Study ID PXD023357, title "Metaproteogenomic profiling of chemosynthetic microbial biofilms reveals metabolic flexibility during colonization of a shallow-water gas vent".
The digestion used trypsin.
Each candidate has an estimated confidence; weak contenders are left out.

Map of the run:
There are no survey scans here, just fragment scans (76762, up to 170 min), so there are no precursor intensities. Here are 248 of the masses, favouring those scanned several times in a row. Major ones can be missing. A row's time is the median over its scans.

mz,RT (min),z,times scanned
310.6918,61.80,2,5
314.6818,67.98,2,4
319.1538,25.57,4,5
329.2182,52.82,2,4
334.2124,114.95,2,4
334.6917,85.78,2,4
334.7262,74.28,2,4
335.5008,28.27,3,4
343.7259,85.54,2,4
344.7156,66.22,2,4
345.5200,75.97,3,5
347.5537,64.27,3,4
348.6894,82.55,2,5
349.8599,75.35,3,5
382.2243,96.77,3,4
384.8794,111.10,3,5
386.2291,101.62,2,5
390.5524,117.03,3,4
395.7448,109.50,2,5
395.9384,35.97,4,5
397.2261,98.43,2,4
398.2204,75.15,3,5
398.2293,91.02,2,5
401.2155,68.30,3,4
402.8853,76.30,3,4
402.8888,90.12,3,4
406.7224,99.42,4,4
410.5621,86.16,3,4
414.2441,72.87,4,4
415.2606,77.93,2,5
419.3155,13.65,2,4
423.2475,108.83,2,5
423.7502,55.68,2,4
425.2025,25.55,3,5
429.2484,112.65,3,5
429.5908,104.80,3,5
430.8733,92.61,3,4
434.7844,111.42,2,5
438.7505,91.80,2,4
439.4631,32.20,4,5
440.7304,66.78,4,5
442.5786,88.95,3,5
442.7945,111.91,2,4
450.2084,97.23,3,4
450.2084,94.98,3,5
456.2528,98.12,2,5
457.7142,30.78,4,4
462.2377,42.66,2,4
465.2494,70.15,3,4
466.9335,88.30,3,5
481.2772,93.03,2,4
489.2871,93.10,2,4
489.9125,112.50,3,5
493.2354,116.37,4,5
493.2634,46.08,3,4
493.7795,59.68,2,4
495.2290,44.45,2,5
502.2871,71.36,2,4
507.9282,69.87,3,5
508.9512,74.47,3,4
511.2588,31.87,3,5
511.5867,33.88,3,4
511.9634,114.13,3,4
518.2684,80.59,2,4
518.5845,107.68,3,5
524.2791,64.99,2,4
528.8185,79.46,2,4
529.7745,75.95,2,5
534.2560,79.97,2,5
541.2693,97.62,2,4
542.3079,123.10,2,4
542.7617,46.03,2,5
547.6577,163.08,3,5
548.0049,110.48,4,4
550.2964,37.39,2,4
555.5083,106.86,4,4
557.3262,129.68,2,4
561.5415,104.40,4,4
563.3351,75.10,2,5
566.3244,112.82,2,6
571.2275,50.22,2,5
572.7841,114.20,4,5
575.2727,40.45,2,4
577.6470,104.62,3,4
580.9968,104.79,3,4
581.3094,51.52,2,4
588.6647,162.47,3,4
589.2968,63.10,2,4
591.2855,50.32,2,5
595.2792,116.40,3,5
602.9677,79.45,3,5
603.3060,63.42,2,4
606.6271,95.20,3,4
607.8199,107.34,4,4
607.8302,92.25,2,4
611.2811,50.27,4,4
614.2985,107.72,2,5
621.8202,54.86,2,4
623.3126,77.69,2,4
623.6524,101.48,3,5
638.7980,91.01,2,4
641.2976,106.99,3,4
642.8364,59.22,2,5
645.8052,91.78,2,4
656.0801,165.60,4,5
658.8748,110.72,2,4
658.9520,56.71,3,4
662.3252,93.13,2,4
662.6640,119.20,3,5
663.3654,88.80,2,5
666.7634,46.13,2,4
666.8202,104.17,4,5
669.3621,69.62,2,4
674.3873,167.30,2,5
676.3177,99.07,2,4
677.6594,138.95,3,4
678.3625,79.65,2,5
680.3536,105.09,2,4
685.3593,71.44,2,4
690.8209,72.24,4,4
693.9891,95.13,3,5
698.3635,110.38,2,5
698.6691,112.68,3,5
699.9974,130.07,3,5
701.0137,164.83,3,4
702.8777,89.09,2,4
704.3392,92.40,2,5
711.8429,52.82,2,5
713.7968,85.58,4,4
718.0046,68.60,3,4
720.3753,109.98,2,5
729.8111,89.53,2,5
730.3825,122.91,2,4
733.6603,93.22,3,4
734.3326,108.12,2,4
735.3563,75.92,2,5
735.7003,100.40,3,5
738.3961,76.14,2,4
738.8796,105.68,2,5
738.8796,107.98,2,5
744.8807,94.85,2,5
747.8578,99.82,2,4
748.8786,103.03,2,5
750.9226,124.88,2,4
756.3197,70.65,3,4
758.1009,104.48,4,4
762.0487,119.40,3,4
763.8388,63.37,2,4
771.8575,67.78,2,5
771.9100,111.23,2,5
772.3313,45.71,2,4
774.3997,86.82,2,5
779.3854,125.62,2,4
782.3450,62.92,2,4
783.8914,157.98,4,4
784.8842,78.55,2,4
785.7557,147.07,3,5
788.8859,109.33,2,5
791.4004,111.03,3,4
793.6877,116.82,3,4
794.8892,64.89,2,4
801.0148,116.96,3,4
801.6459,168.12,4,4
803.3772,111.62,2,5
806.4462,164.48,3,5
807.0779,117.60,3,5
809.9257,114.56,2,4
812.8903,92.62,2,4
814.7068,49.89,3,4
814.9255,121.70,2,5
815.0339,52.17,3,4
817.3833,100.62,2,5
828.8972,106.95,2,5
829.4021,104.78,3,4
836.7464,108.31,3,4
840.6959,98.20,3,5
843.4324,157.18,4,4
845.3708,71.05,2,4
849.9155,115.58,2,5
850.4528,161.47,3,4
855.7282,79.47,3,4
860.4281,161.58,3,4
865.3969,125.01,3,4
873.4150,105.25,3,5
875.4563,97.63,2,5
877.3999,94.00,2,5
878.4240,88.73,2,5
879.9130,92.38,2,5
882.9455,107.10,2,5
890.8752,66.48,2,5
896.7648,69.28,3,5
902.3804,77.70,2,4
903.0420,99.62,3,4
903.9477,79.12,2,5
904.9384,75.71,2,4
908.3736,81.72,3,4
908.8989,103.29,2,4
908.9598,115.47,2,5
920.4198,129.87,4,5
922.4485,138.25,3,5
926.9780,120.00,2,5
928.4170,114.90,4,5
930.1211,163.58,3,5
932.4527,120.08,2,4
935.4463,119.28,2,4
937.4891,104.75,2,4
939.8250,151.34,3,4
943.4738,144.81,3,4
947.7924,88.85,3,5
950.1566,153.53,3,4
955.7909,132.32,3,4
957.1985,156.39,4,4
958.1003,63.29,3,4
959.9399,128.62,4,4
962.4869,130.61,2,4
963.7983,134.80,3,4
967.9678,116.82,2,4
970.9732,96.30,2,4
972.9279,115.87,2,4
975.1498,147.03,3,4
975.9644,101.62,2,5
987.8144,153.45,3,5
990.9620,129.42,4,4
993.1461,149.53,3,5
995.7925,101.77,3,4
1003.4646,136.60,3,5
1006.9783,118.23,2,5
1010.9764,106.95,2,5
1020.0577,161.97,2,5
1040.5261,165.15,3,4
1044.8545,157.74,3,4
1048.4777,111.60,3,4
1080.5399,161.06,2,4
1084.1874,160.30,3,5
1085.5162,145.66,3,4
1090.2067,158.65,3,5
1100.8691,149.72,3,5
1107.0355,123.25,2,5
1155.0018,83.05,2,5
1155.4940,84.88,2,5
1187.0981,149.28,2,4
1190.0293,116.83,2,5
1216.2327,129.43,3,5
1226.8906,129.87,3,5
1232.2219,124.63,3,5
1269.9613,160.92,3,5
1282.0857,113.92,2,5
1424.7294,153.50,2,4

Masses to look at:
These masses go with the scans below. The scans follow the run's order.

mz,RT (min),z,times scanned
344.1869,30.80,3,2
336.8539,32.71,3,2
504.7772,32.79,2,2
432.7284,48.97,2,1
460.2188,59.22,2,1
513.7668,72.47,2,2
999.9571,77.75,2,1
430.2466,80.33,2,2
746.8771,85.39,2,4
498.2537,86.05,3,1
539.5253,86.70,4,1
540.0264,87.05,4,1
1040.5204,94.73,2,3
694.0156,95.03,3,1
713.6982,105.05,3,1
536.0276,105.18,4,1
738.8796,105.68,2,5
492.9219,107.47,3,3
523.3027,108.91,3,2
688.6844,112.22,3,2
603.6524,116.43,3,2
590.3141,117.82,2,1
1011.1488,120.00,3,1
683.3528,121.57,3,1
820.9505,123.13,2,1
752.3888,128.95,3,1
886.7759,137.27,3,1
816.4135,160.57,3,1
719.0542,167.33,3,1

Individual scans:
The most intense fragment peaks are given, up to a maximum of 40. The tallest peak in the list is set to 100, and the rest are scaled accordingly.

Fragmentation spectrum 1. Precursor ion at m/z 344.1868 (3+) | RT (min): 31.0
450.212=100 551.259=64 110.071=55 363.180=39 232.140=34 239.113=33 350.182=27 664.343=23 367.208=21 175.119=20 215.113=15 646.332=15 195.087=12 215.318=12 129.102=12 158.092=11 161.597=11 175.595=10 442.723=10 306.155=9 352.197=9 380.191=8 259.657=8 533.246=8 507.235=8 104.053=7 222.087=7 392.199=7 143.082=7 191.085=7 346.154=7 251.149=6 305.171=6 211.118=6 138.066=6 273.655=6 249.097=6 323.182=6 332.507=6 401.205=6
Identified fragments: [(175.119, "y1 +R"), (232.140, "y2 +G"), (363.180, "y3 +M"), (450.212, "y4 +S"), (551.259, "y5 +T"), (664.343, "y6 +L"), (401.205, "y7^2 +H"), (367.208, "b3 +KTH"), (158.092, "y1-NH3"), (215.113, "y2-NH3"), (346.154, "y3-NH3"), (533.246, "y5-H2O"), (646.332, "y6-H2O"), (392.199, "y7-H2O^2"), (442.723, "y8-H2O^2"), (350.182, "b3-NH3"), (175.595, "b3-NH3^2"), (211.118, "int. TH-CO"), (239.113, "int. TH"), (251.149, "int. HL"), (352.197, "int. THL"), (104.053, "imm(M)"), (110.071, "imm(H)")]
What it could be: {"KTHLTSMGR": "99%"}

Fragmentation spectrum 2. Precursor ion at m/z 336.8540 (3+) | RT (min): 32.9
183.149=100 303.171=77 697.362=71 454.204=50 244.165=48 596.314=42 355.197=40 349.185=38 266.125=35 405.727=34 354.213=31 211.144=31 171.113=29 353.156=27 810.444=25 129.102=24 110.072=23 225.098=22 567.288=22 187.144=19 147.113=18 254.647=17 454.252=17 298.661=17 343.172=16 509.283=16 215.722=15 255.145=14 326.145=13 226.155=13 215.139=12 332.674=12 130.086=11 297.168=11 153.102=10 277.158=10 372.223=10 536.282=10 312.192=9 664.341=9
Identified fragments: [(147.113, "y1 +K"), (244.165, "y2 +P"), (372.223, "y3 +Q"), (509.283, "y4 +H"), (255.145, "y4^2"), (697.362, "y6 +ST"), (349.185, "y6^2"), (810.444, "y7 +L"), (405.727, "y7^2"), (454.252, "y8^2 +P"), (303.171, "y8^3"), (312.192, "b3 +TPL"), (129.102, "y1-H2O"), (130.086, "y1-NH3"), (226.155, "y2-H2O"), (354.213, "y3-H2O"), (355.197, "y3-NH3"), (171.113, "a2"), (326.145, "int. STH"), (454.204, "int. STHQ"), (536.282, "int. PLSTH"), (664.341, "int. PLSTHQ"), (110.072, "imm(H)")]
What it could be: {"TPLSTHQPK": "90%", "TPLTSHQPK": "10%"}
The peaks leave doubt about the order of one residue pair.

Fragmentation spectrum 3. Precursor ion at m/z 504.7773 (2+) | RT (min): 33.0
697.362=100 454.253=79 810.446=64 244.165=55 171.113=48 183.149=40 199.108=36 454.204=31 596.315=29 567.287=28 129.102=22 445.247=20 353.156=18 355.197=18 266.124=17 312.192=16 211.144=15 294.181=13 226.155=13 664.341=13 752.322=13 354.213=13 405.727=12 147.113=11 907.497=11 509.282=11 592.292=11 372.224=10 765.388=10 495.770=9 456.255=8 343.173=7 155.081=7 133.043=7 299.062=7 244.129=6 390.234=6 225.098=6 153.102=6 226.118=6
Same neutral mass as scan 2, at another charge and at about the same time. Shared peaks include that scan's y1, y2, y3, y4, y6, y7, y7^2 and y8^2.
Identified fragments: [(147.113, "y1 +K"), (244.165, "y2 +P"), (372.224, "y3 +Q"), (509.282, "y4 +H"), (697.362, "y6 +ST"), (810.446, "y7 +L"), (405.727, "y7^2"), (907.497, "y8 +P"), (454.253, "y8^2"), (199.108, "b2 +TP"), (312.192, "b3 +L"), (765.388, "b7"), (129.102, "y1-H2O"), (226.155, "y2-H2O"), (354.213, "y3-H2O"), (355.197, "y3-NH3"), (445.247, "y8-H2O^2"), (294.181, "b3-H2O"), (171.113, "a2"), (495.770, "parent-H2O^2"), (183.149, "int. PL-CO"), (211.144, "int. PL"), (226.118, "int. QP"), (266.124, "int. HQ"), (454.204, "int. STHQ"), (664.341, "int. PLSTHQ")]
What it could be: {"TPLSTHQPK": "98%"}

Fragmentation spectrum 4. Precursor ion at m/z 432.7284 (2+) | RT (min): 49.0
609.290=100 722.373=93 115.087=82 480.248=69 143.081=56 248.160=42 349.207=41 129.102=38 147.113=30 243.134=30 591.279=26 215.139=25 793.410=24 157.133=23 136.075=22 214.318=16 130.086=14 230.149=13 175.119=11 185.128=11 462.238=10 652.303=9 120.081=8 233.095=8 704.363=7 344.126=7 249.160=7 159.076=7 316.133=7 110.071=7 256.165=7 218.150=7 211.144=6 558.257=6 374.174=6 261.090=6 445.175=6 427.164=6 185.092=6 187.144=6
Identified fragments: [(147.113, "y1 +K"), (248.160, "y2 +T"), (349.207, "y3 +T"), (480.248, "y4 +M"), (609.290, "y5 +E"), (722.373, "y6 +L"), (793.410, "y7 +A"), (143.081, "b2 +AA"), (256.165, "b3 +L"), (129.102, "y1-H2O"), (130.086, "y1-NH3"), (230.149, "y2-H2O"), (462.238, "y4-H2O"), (591.279, "y5-H2O"), (704.363, "y6-H2O"), (115.087, "a2"), (157.133, "int. AL-CO"), (185.128, "int. AL"), (215.139, "int. LE-CO"), (233.095, "int. MT"), (243.134, "int. LE"), (261.090, "int. EM"), (374.174, "int. LEM")]
What it could be: {"AALEMTTK": "99%"}

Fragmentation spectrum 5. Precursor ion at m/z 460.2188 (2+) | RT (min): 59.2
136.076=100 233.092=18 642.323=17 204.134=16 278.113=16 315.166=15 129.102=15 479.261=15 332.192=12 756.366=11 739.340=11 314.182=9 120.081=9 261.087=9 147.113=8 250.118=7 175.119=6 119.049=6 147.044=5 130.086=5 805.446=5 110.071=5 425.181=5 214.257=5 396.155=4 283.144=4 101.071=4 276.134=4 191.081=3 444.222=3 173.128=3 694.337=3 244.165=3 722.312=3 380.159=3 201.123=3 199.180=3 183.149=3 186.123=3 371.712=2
Identified fragments: [(147.113, "y1 +K"), (204.134, "y2 +G"), (332.192, "y3 +Q"), (479.261, "y4 +F"), (642.323, "y5 +Y"), (756.366, "y6 +N"), (278.113, "b2 +YN"), (129.102, "y1-H2O"), (130.086, "y1-NH3"), (186.123, "y2-H2O"), (314.182, "y3-H2O"), (315.166, "y3-NH3"), (739.340, "y6-NH3"), (261.087, "b2-NH3"), (250.118, "a2"), (276.134, "int. FQ"), (425.181, "int. NYF"), (101.071, "imm(Q)"), (120.081, "imm(F)"), (136.076, "imm(Y)")]
What it could be: {"YNYFQGK": "99%"}

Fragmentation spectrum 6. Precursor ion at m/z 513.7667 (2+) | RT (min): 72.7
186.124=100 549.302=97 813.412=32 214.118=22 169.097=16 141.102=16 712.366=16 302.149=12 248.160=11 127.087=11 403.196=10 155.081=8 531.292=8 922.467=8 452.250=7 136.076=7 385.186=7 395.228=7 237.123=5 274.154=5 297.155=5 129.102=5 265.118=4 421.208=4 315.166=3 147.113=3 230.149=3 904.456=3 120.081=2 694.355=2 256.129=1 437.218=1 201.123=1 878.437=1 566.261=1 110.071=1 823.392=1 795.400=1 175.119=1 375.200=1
Identified fragments: [(147.113, "y1 +K"), (248.160, "y2 +T"), (395.228, "y3 +F"), (452.250, "y4 +G"), (549.302, "y5 +P"), (712.366, "y6 +Y"), (813.412, "y7 +T"), (214.118, "b2 +NV"), (315.166, "b3 +T"), (129.102, "y1-H2O"), (230.149, "y2-H2O"), (531.292, "y5-H2O"), (694.355, "y6-H2O"), (795.400, "y7-H2O"), (297.155, "b3-H2O"), (186.124, "a2"), (127.087, "int. PG-CO"), (155.081, "int. PG"), (201.123, "int. VT"), (237.123, "int. TY-CO"), (265.118, "int. TY"), (302.149, "int. PGF"), (403.196, "int. PGFT"), (120.081, "imm(F)"), (136.076, "imm(Y)")]
What it could be: {"NVTYPGFTK": "99%"}

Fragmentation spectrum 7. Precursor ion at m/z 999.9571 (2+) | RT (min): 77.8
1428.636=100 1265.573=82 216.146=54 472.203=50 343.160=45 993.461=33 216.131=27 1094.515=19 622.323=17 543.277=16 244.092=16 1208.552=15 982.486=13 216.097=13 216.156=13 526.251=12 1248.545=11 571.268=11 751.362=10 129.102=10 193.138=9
Identified fragments: [(622.323, "y6"), (751.362, "y7 +E"), (993.461, "y10 +GGQ"), (1094.515, "y11 +T"), (1208.552, "y12 +N"), (1265.573, "y13 +G"), (1428.636, "y14 +Y"), (343.160, "b3 +LDN"), (472.203, "b4 +E"), (571.268, "b5 +V"), (1248.545, "b12"), (129.102, "y1-H2O"), (543.277, "a5"), (216.097, "int. NT"), (244.092, "int. NE")]
What it could be: {"LDNEVYGNTGGQESGMSIK": "99%"}

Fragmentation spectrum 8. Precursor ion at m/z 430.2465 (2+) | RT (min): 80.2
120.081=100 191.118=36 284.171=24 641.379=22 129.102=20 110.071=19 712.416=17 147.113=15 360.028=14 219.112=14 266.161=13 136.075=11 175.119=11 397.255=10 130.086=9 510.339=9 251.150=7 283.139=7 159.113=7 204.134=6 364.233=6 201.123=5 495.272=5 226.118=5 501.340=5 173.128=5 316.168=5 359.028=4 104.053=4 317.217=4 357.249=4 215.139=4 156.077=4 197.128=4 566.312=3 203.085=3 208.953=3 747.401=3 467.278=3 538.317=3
Identified fragments: [(147.113, "y1 +K"), (284.171, "y2 +H"), (397.255, "y3 +L"), (510.339, "y4 +L"), (641.379, "y5 +M"), (712.416, "y6 +A"), (219.112, "b2 +FA"), (129.102, "y1-H2O"), (130.086, "y1-NH3"), (266.161, "y2-H2O"), (191.118, "a2"), (203.085, "int. AM"), (251.150, "int. LH"), (316.168, "int. AML"), (364.233, "int. LLH"), (495.272, "int. MLLH"), (104.053, "imm(M)"), (110.071, "imm(H)"), (120.081, "imm(F)")]
What it could be: {"FAMLLHK": "99%"}

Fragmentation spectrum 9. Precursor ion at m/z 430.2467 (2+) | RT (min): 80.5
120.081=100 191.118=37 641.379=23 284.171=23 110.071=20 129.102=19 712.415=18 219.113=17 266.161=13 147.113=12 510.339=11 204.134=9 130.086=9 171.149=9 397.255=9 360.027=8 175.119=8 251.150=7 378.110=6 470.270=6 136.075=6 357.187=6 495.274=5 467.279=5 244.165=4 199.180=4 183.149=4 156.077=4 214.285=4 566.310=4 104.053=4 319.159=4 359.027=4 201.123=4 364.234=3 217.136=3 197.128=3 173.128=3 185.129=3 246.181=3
The same precursor as scan 8 and at about the same time. The peaks in common include scan 8's b2, y1, y2, y3, y4, y5 and y6.
Identified fragments: [(147.113, "y1 +K"), (284.171, "y2 +H"), (397.255, "y3 +L"), (510.339, "y4 +L"), (641.379, "y5 +M"), (712.415, "y6 +A"), (219.113, "b2 +FA"), (129.102, "y1-H2O"), (130.086, "y1-NH3"), (266.161, "y2-H2O"), (191.118, "a2"), (251.150, "int. LH"), (364.234, "int. LLH"), (495.274, "int. MLLH"), (104.053, "imm(M)"), (110.071, "imm(H)"), (120.081, "imm(F)")]
What it could be: {"FAMLLHK": "99%"}

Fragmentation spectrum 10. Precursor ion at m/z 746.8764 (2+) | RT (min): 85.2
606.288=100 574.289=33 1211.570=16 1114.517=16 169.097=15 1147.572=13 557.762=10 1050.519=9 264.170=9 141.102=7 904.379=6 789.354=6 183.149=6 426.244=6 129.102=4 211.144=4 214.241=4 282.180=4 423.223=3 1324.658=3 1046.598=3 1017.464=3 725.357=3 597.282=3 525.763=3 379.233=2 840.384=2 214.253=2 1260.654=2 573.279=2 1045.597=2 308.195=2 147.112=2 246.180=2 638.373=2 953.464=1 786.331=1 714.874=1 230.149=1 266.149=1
Identified fragments: [(426.244, "y4"), (573.279, "y5 +M(+15.99)"), (789.354, "y7 +SE"), (904.379, "y8 +D"), (1017.464, "y9 +I"), (1114.517, "y10 +P"), (557.762, "y10^2"), (1211.570, "y11 +P"), (606.288, "y11^2"), (1324.658, "y12 +L"), (169.097, "b2 +AP"), (282.180, "b3 +L"), (379.233, "b4 +P"), (725.357, "y7-CH4SO"), (840.384, "y8-CH4SO"), (953.464, "y9-CH4SO"), (1050.519, "y10-CH4SO"), (525.763, "y10-CH4SO^2"), (1147.572, "y11-CH4SO"), (574.289, "y11-CH4SO^2"), (597.282, "y11-H2O^2"), (1260.654, "y12-CH4SO"), (264.170, "b3-H2O"), (141.102, "a2"), (714.874, "parent-CH4SO^2"), (183.149, "int. PL-CO"), (211.144, "int. PL"), (308.195, "int. PLP"), (423.223, "int. PPID")]
What it could be: {"APLPPIDSEM(+15.99)PPGR": "99%"}

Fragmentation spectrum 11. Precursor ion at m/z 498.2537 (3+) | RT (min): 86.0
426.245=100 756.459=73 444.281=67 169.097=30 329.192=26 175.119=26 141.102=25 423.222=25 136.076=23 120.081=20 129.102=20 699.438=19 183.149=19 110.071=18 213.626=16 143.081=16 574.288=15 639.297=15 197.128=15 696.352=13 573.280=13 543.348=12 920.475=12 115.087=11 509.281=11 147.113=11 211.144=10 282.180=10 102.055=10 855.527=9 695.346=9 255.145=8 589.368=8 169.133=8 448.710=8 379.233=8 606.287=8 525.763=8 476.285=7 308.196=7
The same neutral mass as scan 10, at another charge. The peaks in common include scan 10's b2, b3, b4, y4, y5 and y11^2.
Identified fragments: [(175.119, "y1 +R"), (329.192, "y3 +PG"), (426.245, "y4 +P"), (213.626, "y4^2"), (573.280, "y5 +M(+15.99)"), (606.287, "y11^2"), (169.097, "b2 +AP"), (282.180, "b3 +L"), (379.233, "b4 +P"), (476.285, "b5 +P"), (589.368, "b6 +I"), (920.475, "b9 +DSE"), (509.281, "y5-CH4SO"), (574.288, "y11-CH4SO^2"), (141.102, "a2"), (308.196, "int. PLP"), (423.222, "int. PPID"), (639.297, "int. PPIDSE"), (102.055, "imm(E)")]
What it could be: {"APLPPIDSEM(+15.99)PPGR": "99%"}

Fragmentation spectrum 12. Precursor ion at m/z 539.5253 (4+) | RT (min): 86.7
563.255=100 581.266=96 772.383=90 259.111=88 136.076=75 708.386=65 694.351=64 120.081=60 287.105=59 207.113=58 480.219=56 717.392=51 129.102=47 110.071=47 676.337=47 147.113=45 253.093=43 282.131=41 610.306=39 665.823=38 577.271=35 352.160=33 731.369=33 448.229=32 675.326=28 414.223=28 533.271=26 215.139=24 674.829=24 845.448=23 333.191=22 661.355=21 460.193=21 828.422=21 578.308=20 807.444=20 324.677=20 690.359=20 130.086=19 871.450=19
Identified fragments: [(147.113, "y1 +K"), (675.326, "y5"), (772.383, "y6 +P"), (871.450, "y7 +V"), (533.271, "y9^2 +GH"), (610.306, "y11^2 +GP"), (674.829, "y12^2 +E"), (731.369, "y13^2 +I"), (253.093, "b2 +HD"), (352.160, "b3 +V"), (480.219, "b4 +Q"), (581.266, "b5 +T"), (694.351, "b6 +I"), (129.102, "y1-H2O"), (130.086, "y1-NH3"), (708.386, "y6-CH4SO"), (578.308, "y11-CH4SO^2"), (665.823, "y12-H2O^2"), (563.255, "b5-H2O"), (282.131, "b5-H2O^2"), (676.337, "b6-H2O"), (215.139, "int. TI"), (110.071, "imm(H)")]
What it could be: {"HDVQTIIEGPGHVPMHM(+15.99)IK": "40%", "HDVQTLIEGPGHVPMHM(+15.99)IK": "40%", "HDVQTIIEGPGHVPM(+15.99)HMIK": "20%"}

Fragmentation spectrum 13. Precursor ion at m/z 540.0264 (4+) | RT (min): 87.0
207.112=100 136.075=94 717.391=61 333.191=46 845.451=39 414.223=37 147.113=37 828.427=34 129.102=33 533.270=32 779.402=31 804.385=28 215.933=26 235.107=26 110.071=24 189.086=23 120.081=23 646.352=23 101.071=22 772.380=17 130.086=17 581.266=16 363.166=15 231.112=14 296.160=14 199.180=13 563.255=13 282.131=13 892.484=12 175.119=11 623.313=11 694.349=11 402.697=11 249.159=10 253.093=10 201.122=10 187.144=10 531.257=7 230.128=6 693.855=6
Identified fragments: [(147.113, "y1 +K"), (772.380, "y6"), (533.270, "y9^2 +GHV"), (253.093, "b2 +HD"), (581.266, "b5 +VQT"), (694.349, "b6 +I"), (129.102, "y1-H2O"), (130.086, "y1-NH3"), (779.402, "y14-NH3^2"), (563.255, "b5-H2O"), (282.131, "b5-H2O^2"), (101.071, "imm(Q)"), (110.071, "imm(H)")]
What it could be: {"HDVQTIIEGPGHVPM(+15.99)HMIK via the M+2 peak": "40%", "HDVQTIIEGPGHVPMHM(+15.99)IK via the M+2 peak": "25%", "HDVQTLIEGPGHVPMHM(+15.99)IK via the M+2 peak": "25%"}

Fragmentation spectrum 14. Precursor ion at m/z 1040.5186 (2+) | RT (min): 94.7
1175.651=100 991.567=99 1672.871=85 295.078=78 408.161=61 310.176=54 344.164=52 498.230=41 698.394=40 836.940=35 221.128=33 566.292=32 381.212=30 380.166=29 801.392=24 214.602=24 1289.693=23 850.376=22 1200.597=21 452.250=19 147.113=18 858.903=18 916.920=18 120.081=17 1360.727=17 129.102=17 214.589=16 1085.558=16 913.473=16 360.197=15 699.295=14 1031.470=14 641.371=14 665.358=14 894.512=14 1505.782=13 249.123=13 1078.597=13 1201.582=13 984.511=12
Identified fragments: [(360.197, "y3 +GQR"), (641.371, "y6 +PAL"), (698.394, "y7 +G"), (894.512, "y9 +PV"), (991.567, "y10 +P"), (1078.597, "y11 +S"), (1175.651, "y12 +P"), (1289.693, "y13 +N"), (1360.727, "y14 +A"), (1672.871, "y18"), (836.940, "y18^2"), (295.078, "b2 +M(+15.99)M(+15.99)"), (408.161, "b3 +I"), (344.164, "b3-CH4SO"), (380.166, "a3"), (381.212, "int. SPPV"), (498.230, "int. PAGSAN")]
What it could be: {"M(+15.99)M(+15.99)IPAGSANPSPPVGPALGQR": "99%"}

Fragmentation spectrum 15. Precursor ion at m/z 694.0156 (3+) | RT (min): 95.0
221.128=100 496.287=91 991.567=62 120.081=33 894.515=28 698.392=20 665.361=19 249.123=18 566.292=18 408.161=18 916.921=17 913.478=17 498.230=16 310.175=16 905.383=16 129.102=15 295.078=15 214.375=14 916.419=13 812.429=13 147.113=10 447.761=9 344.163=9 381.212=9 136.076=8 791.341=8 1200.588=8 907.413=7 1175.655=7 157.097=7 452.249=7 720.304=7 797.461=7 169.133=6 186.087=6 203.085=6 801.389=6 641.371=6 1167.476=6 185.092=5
The same neutral mass as scan 14, at another charge and at about the same time. The peaks in common include that scan's b2, b3, y6, y7, y9, y10 and y12.
Identified fragments: [(641.371, "y6"), (698.392, "y7 +G"), (797.461, "y8 +V"), (894.515, "y9 +P"), (447.761, "y9^2"), (991.567, "y10 +P"), (496.287, "y10^2"), (1175.655, "y12 +PS"), (295.078, "b2 +M(+15.99)M(+15.99)"), (408.161, "b3 +I"), (720.304, "b7"), (791.341, "b8 +A"), (905.383, "b9 +N"), (344.163, "b3-CH4SO"), (129.102, "int. VG-CO"), (157.097, "int. VG"), (185.092, "int. PS"), (186.087, "int. AN"), (381.212, "int. SPPV"), (498.230, "int. PAGSAN")]
What it could be: {"M(+15.99)M(+15.99)IPAGSANPSPPVGPALGQR": "99%"}

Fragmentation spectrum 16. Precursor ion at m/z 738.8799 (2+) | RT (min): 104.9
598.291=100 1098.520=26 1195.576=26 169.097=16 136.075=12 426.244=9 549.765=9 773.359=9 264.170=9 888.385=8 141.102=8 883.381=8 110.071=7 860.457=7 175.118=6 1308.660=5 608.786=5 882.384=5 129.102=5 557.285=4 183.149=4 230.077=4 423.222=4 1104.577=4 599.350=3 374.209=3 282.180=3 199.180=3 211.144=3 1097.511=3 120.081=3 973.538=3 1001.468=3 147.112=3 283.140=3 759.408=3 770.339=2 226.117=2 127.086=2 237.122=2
Compared with scan 10, this peptide measures about 15.99 Da lighter. Recurring here: scan 10's b2, b3 and y4. Moved by the same mass: scan 10's y5 to 557.285, y7 to 773.359, y8 to 888.385, y9 to 1001.468, y10 to 1098.520.
Identified fragments: [(175.118, "y1 +R"), (426.244, "y4 +PPG"), (557.285, "y5 +M"), (773.359, "y7 +SE"), (888.385, "y8 +D"), (1001.468, "y9 +I"), (1098.520, "y10 +P"), (549.765, "y10^2"), (1195.576, "y11 +P"), (598.291, "y11^2"), (1308.660, "y12 +L"), (169.097, "b2 +AP"), (282.180, "b3 +L"), (264.170, "b3-H2O"), (141.102, "a2"), (183.149, "int. PL-CO"), (211.144, "int. PL"), (423.222, "int. PPID")]
What it could be: {"APLPPIDSEMPPGR": "99%"}

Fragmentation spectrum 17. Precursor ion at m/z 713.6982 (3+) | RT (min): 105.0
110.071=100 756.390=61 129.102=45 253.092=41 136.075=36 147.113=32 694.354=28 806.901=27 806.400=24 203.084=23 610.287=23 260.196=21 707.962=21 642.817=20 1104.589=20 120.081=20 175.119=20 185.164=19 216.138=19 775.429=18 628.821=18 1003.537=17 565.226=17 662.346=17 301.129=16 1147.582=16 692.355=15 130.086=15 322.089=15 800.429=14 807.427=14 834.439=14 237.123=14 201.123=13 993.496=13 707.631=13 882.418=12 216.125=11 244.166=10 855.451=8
Identified fragments: [(147.113, "y1 +K"), (260.196, "y2 +I"), (756.390, "y6"), (855.451, "y7 +V"), (253.092, "b2 +HD"), (694.354, "b6"), (807.427, "b7 +I"), (993.496, "b9 +EG"), (1147.582, "b11 +PG"), (642.817, "b12^2 +H"), (692.355, "b13^2 +V"), (806.400, "b15^2 +PM"), (129.102, "y1-H2O"), (130.086, "y1-NH3"), (610.287, "int. PMHMI"), (110.071, "imm(H)"), (806.901, "b15^2 M+1")]
What it could be: {"HDVQTIIEGPGHVPMHMIK": "50%", "HDVQTLIEGPGHVPMHMIK": "50%"}
I/L variants: identical fragment masses.

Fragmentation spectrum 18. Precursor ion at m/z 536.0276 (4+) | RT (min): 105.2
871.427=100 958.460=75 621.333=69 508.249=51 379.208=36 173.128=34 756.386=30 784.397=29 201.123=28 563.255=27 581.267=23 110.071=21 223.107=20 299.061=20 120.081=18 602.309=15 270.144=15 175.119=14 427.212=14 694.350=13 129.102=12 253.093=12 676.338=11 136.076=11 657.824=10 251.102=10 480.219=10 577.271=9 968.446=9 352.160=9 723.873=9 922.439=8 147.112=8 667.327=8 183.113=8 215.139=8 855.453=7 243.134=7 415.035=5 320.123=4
Identified fragments: [(147.112, "y1 +K"), (756.386, "y6"), (855.453, "y7 +V"), (602.309, "y11^2"), (253.093, "b2 +HD"), (352.160, "b3 +V"), (480.219, "b4 +Q"), (581.267, "b5 +T"), (694.350, "b6 +I"), (129.102, "y1-H2O"), (657.824, "y12-H2O^2"), (563.255, "b5-H2O"), (676.338, "b6-H2O"), (110.071, "imm(H)")]
What it could be: {"HDVQTIIEGPGHVPMHMIK via the M+2 peak": "50%", "HDVQTLIEGPGHVPMHMIK via the M+2 peak": "50%"}
I/L variants: identical fragment masses.

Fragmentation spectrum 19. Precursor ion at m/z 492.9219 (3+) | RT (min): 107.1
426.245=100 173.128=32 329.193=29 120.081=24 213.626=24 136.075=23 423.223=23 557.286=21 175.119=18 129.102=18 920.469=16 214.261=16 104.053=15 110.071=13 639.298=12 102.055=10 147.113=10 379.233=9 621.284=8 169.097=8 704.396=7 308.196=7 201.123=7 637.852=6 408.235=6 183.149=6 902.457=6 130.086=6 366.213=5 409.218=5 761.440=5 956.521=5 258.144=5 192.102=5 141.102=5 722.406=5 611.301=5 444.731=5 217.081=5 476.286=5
Same neutral mass as scan 16, at another charge, but 2 min later. The peaks in common include scan 16's b2, y1, y4 and y5.
Identified fragments: [(175.119, "y1 +R"), (329.193, "y3 +PG"), (426.245, "y4 +P"), (213.626, "y4^2"), (557.286, "y5 +M"), (169.097, "b2 +AP"), (379.233, "b4 +LP"), (476.286, "b5 +P"), (704.396, "b7 +ID"), (920.469, "b9 +SE"), (408.235, "y4-H2O"), (409.218, "y4-NH3"), (902.457, "b9-H2O"), (141.102, "a2"), (217.081, "int. SE"), (308.196, "int. PLP"), (423.223, "int. PPID"), (639.298, "int. PPIDSE"), (102.055, "imm(E)"), (104.053, "imm(M)")]
What it could be: {"APLPPIDSEMPPGR": "99%"}

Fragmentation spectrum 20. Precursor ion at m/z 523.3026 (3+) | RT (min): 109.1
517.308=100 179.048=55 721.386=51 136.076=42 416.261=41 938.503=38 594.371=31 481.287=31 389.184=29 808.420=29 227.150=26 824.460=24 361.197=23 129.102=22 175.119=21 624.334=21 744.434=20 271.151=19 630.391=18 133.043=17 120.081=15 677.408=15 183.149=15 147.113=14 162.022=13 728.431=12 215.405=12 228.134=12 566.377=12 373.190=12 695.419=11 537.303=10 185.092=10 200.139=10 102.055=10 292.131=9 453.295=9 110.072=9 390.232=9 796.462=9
Identified fragments: [(175.119, "y1 +R"), (416.261, "y4 +GLA"), (517.308, "y5 +T"), (630.391, "y6 +I"), (744.434, "y7 +N"), (271.151, "b2 +RN"), (481.287, "b4 +PI"), (594.371, "b5 +L"), (695.419, "b6 +T"), (824.460, "b7 +E"), (938.503, "b8 +N"), (677.408, "b6-H2O"), (453.295, "a4"), (566.377, "a5"), (796.462, "a7"), (200.139, "int. NI-CO"), (228.134, "int. NI"), (102.055, "imm(E)")]
What it could be: {"RNPILTENITGLAR": "99%"}

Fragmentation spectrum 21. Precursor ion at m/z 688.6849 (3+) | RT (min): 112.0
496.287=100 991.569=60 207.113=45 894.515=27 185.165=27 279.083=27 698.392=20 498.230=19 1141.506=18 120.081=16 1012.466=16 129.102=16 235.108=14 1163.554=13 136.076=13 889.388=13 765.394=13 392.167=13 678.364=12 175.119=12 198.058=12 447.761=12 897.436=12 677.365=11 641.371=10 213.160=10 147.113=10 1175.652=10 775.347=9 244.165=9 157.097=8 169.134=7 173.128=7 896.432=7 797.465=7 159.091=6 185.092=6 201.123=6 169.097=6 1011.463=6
Relative to scan 14, this peptide measures about 15.99 Da lighter. The peaks in common include scan 14's y6, y7, y9, y10 and y12. Moved by the same mass: that scan's b2 to 279.083, b3 to 392.167.
Identified fragments: [(175.119, "y1 +R"), (641.371, "y6"), (698.392, "y7 +G"), (797.465, "y8 +V"), (894.515, "y9 +P"), (447.761, "y9^2"), (991.569, "y10 +P"), (496.287, "y10^2"), (1175.652, "y12 +PS"), (279.083, "b2 +M(+15.99)M"), (392.167, "b3 +I"), (775.347, "b8"), (889.388, "b9 +N"), (129.102, "int. VG-CO"), (157.097, "int. VG"), (169.097, "int. PA"), (185.092, "int. PS"), (498.230, "int. PAGSAN")]
What it could be: {"M(+15.99)MIPAGSANPSPPVGPALGQR": "50%", "MM(+15.99)IPAGSANPSPPVGPALGQR": "50%"}
The fragments leave the site open.

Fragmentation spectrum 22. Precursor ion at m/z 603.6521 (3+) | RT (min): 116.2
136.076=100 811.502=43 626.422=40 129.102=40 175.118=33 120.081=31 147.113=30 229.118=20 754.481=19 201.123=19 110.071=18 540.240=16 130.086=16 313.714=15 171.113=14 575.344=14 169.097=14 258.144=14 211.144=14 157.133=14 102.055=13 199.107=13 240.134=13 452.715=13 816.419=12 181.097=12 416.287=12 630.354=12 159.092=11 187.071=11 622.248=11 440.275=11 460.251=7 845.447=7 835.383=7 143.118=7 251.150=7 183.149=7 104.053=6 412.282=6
Identified fragments: [(147.113, "y1 +K"), (416.287, "y4 +LGV"), (626.422, "y6 +PL"), (313.714, "y6^2"), (754.481, "y8 +GA"), (811.502, "y9 +G"), (258.144, "b2 +EK"), (835.383, "b7"), (129.102, "y1-H2O"), (130.086, "y1-NH3"), (240.134, "b2-H2O"), (102.055, "a1"), (143.118, "int. LG-CO"), (169.097, "int. AP"), (171.113, "int. LG"), (183.149, "int. PL-CO"), (211.144, "int. PL"), (136.076, "imm(Y)")]
What it could be: {"EKVDYAEYGGAPLLGVK": "90%"}

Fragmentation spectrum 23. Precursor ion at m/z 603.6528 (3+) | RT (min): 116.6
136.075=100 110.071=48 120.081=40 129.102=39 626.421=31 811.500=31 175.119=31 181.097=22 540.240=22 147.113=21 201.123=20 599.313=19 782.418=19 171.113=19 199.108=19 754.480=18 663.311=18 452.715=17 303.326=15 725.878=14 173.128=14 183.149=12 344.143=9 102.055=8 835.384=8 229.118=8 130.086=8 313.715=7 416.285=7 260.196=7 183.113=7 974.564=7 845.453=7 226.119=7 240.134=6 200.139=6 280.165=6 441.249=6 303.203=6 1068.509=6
The same precursor as scan 22 and at about the same time. Shared peaks include scan 22's b7, y1, y4, y6, y6^2, y8 and y9.
Identified fragments: [(147.113, "y1 +K"), (303.203, "y3 +GV"), (416.285, "y4 +L"), (626.421, "y6 +PL"), (313.715, "y6^2"), (754.480, "y8 +GA"), (811.500, "y9 +G"), (974.564, "y10 +Y"), (835.384, "b7"), (129.102, "y1-H2O"), (130.086, "y1-NH3"), (240.134, "b2-H2O"), (102.055, "a1"), (226.119, "int. GAP"), (136.075, "imm(Y)")]
What it could be: {"EKVDYAEYGGAPLLGVK": "90%"}

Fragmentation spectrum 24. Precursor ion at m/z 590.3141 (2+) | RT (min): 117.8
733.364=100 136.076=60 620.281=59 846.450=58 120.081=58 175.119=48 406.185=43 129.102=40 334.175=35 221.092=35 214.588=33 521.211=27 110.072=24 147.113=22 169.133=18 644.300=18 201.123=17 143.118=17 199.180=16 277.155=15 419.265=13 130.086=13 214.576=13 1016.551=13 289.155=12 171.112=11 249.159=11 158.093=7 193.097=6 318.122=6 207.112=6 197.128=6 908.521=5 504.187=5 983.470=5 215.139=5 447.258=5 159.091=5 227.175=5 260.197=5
Identified fragments: [(175.119, "y1 +R"), (406.185, "y3 +AC(+57.02)"), (521.211, "y4 +D"), (620.281, "y5 +V"), (733.364, "y6 +L"), (846.450, "y7 +I"), (1016.551, "y9 +GI"), (221.092, "b2 +YG"), (334.175, "b3 +I"), (447.258, "b4 +I"), (158.093, "y1-NH3"), (318.122, "y2-NH3"), (504.187, "y4-NH3"), (193.097, "a2"), (419.265, "a4"), (143.118, "int. GI-CO"), (171.112, "int. GI"), (199.180, "int. II-CO"), (227.175, "int. II"), (136.076, "imm(Y)")]
What it could be: {"YGIILVDAC(+57.02)R": "99%"}

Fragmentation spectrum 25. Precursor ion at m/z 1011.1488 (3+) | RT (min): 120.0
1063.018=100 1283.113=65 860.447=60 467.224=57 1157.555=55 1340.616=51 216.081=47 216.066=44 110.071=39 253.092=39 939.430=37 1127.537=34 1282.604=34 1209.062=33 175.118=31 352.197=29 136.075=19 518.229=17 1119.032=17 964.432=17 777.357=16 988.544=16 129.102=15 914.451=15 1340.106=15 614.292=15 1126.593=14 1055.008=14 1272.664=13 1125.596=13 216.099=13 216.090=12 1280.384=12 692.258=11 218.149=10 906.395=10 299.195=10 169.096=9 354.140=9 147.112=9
Identified fragments: no ion series assigned
What it could be: no confident match

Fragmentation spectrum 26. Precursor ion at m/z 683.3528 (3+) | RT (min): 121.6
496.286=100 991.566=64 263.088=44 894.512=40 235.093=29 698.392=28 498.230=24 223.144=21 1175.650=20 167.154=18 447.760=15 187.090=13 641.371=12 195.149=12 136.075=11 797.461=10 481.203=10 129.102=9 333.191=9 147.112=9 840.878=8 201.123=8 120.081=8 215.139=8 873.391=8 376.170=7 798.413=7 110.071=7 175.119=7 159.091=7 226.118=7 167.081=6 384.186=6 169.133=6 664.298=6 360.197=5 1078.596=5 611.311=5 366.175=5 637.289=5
Compared with scan 14, this peptide measures about 31.99 Da lighter. Recurring here: that scan's y3, y6, y7, y9, y10, y11 and y12. Shifted by that mass: scan 14's b2 to 263.088, b3 to 376.170.
Identified fragments: [(175.119, "y1 +R"), (360.197, "y3 +GQ"), (641.371, "y6 +PAL"), (698.392, "y7 +G"), (797.461, "y8 +V"), (894.512, "y9 +P"), (447.760, "y9^2"), (991.566, "y10 +P"), (496.286, "y10^2"), (1078.596, "y11 +S"), (1175.650, "y12 +P"), (263.088, "b2 +MM"), (376.170, "b3 +I"), (873.391, "b9"), (235.093, "a2"), (226.118, "int. PAG"), (384.186, "int. PAGSA"), (498.230, "int. PAGSAN")]
What it could be: {"MMIPAGSANPSPPVGPALGQR": "99%"}

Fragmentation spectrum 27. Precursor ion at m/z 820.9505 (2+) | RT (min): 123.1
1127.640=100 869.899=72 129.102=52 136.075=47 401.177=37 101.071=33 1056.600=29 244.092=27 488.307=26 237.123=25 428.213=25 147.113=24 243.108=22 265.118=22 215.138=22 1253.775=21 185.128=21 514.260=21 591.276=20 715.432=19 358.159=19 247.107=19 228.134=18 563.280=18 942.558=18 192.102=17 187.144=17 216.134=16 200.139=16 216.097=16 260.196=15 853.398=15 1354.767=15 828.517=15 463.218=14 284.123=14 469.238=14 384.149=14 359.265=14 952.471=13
Identified fragments: [(147.113, "y1 +K"), (260.196, "y2 +I"), (359.265, "y3 +V"), (488.307, "y4 +E"), (715.432, "y6 +NI"), (828.517, "y7 +L"), (942.558, "y8 +N"), (1056.600, "y9 +N"), (1127.640, "y10 +A"), (1354.767, "y12 +NI"), (401.177, "b4"), (514.260, "b5 +I"), (129.102, "y1-H2O"), (384.149, "b4-NH3"), (101.071, "imm(Q)")]
What it could be: {"ASQNIANNLNIEVIK": "99%"}

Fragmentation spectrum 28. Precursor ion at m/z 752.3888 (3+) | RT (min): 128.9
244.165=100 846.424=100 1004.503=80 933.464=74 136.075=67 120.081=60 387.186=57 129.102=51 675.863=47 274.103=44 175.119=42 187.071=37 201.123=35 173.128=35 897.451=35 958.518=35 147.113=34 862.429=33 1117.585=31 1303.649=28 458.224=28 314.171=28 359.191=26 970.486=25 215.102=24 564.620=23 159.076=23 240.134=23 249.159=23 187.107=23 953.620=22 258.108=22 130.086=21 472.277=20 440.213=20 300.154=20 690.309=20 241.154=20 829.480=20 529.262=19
Identified fragments: [(175.119, "y1 +R"), (675.863, "y12^2"), (846.424, "y15^2 +PED"), (970.486, "y17^2 +FT"), (215.102, "b2 +VD"), (314.171, "b3 +V"), (187.107, "a2"), (120.081, "imm(F)")]
What it could be: {"VDVFTPEDHVGDVIGDLNRR via the M+2 peak": "75%"}

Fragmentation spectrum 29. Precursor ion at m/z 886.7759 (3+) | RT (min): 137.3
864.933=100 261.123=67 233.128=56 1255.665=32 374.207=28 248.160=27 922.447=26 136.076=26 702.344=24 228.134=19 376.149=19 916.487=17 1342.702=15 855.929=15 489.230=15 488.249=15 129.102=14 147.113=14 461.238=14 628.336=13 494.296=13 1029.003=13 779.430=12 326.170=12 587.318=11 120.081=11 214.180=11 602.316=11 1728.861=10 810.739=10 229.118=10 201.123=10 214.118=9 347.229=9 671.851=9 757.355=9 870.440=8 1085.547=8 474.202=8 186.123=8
Identified fragments: [(147.113, "y1 +K"), (248.160, "y2 +T"), (347.229, "y3 +V"), (494.296, "y4 +F"), (779.430, "y7 +GEV"), (916.487, "y8 +H"), (1255.665, "y11 +PLE"), (628.336, "y11^2"), (1342.702, "y12 +S"), (671.851, "y12^2"), (1728.861, "y16"), (864.933, "y16^2"), (922.447, "y17^2 +D"), (1029.003, "y19^2 +NV"), (1085.547, "y20^2 +I"), (810.739, "y22^3 +PY"), (229.118, "b2 +LD"), (326.170, "b3 +P"), (489.230, "b4 +Y"), (602.316, "b5 +I"), (129.102, "y1-H2O"), (855.929, "y16-H2O^2"), (201.123, "a2"), (461.238, "a4"), (186.123, "int. NV-CO"), (214.118, "int. NV"), (228.134, "int. IN"), (233.128, "int. PY-CO"), (261.123, "int. PY"), (374.207, "int. PYI"), (376.149, "int. DPY"), (474.202, "int. PGTMS"), (488.249, "int. PYIN"), (587.318, "int. PYINV"), (702.344, "int. PYINVD"), (120.081, "imm(F)"), (136.076, "imm(Y)")]
What it could be: {"LDPYINVDPGTMSPLEHGEVFVTK": "80%", "IDPYINVDPGTMSPLEHGEVFVTK": "20%"}
I/L variants: identical fragment masses.

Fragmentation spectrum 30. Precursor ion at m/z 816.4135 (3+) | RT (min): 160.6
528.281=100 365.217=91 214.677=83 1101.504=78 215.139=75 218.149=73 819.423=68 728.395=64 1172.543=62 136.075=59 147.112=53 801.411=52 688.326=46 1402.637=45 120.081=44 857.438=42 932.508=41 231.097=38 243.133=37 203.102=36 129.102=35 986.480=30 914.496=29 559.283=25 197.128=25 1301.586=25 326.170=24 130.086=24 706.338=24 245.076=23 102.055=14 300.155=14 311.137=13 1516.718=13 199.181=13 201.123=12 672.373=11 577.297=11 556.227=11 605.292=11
Identified fragments: [(147.112, "y1 +K"), (218.149, "y2 +A"), (365.217, "y3 +F"), (528.281, "y4 +Y"), (728.395, "y6 +SI"), (857.438, "y7 +E"), (986.480, "y8 +E"), (1101.504, "y9 +D"), (1172.543, "y10 +A"), (1301.586, "y11 +E"), (1402.637, "y12 +T"), (243.133, "b2 +LE"), (300.155, "b3 +G"), (605.292, "b6 +AYA"), (706.338, "b7 +T"), (819.423, "b8 +L"), (932.508, "b9 +L"), (129.102, "y1-H2O"), (130.086, "y1-NH3"), (201.123, "y2-NH3"), (688.326, "b7-H2O"), (801.411, "b8-H2O"), (914.496, "b9-H2O"), (215.139, "a2"), (577.297, "a6"), (203.102, "int. TE-CO"), (231.097, "int. TE"), (245.076, "int. DE"), (311.137, "int. YF"), (102.055, "imm(E)"), (120.081, "imm(F)"), (136.075, "imm(Y)")]
What it could be: {"LEGAYATLLITEADEESIYFAK": "99%"}

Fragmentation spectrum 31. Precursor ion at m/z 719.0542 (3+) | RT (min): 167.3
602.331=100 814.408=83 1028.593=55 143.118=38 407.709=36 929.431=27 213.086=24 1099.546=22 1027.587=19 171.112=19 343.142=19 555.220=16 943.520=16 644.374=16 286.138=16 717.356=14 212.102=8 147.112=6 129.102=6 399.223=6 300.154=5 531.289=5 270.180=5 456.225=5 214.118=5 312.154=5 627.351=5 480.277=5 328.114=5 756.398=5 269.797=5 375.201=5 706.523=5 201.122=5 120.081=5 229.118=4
Identified fragments: [(147.112, "y1 +K"), (602.331, "y5"), (717.356, "y6 +D"), (814.408, "y7 +P"), (407.709, "y7^2"), (929.431, "y8 +D"), (1099.546, "y10 +GI"), (171.112, "b2 +IG"), (644.374, "b6"), (943.520, "b9 +LEG"), (129.102, "y1-H2O"), (480.277, "b5-NH3"), (627.351, "b6-NH3"), (143.118, "a2"), (201.122, "int. ID-CO"), (212.102, "int. PN"), (213.086, "int. DP"), (214.118, "int. VN"), (229.118, "int. ID"), (270.180, "int. GLV"), (286.138, "int. GID"), (300.154, "int. LEG"), (328.114, "int. DPD"), (343.142, "int. PNM"), (375.201, "int. NFL"), (399.223, "int. IGID"), (456.225, "int. PNMI"), (555.220, "int. PDPNM"), (120.081, "imm(F)")]
What it could be: {"IGLVNFLEGIGIDPDPNMIK": "90%"}

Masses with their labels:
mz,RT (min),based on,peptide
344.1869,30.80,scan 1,KTHLTSMGR
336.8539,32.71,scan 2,TPLSTHQPK
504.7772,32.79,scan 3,TPLSTHQPK
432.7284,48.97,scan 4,AALEMTTK
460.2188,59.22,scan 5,YNYFQGK
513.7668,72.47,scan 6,NVTYPGFTK
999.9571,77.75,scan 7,LDNEVYGNTGGQESGMSIK
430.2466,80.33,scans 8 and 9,FAMLLHK
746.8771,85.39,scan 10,APLPPIDSEM(+15.99)PPGR
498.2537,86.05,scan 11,APLPPIDSEM(+15.99)PPGR
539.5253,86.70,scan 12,HDVQTIIEGPGHVPMHM(+15.99)IK (site uncertain)
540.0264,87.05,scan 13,HDVQTIIEGPGHVPM(+15.99)HMIK via the M+2 peak (site uncertain)
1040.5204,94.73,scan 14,M(+15.99)M(+15.99)IPAGSANPSPPVGPALGQR
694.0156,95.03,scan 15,M(+15.99)M(+15.99)IPAGSANPSPPVGPALGQR
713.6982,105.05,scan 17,HDVQTIIEGPGHVPMHMIK (I or L uncertain)
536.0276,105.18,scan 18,HDVQTIIEGPGHVPMHMIK via the M+2 peak (I or L uncertain)
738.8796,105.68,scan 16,APLPPIDSEMPPGR
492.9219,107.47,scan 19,APLPPIDSEMPPGR
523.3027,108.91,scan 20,RNPILTENITGLAR
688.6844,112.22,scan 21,M(+15.99)MIPAGSANPSPPVGPALGQR (site uncertain)
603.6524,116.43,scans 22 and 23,EKVDYAEYGGAPLLGVK
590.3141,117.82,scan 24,YGIILVDAC(+57.02)R
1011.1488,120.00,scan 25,unassigned
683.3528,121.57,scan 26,MMIPAGSANPSPPVGPALGQR
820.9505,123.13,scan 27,ASQNIANNLNIEVIK
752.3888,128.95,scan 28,VDVFTPEDHVGDVIGDLNRR via the M+2 peak (uncertain)
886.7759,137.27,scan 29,LDPYINVDPGTMSPLEHGEVFVTK (I or L uncertain)
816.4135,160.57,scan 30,LEGAYATLLITEADEESIYFAK
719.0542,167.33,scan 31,IGLVNFLEGIGIDPDPNMIK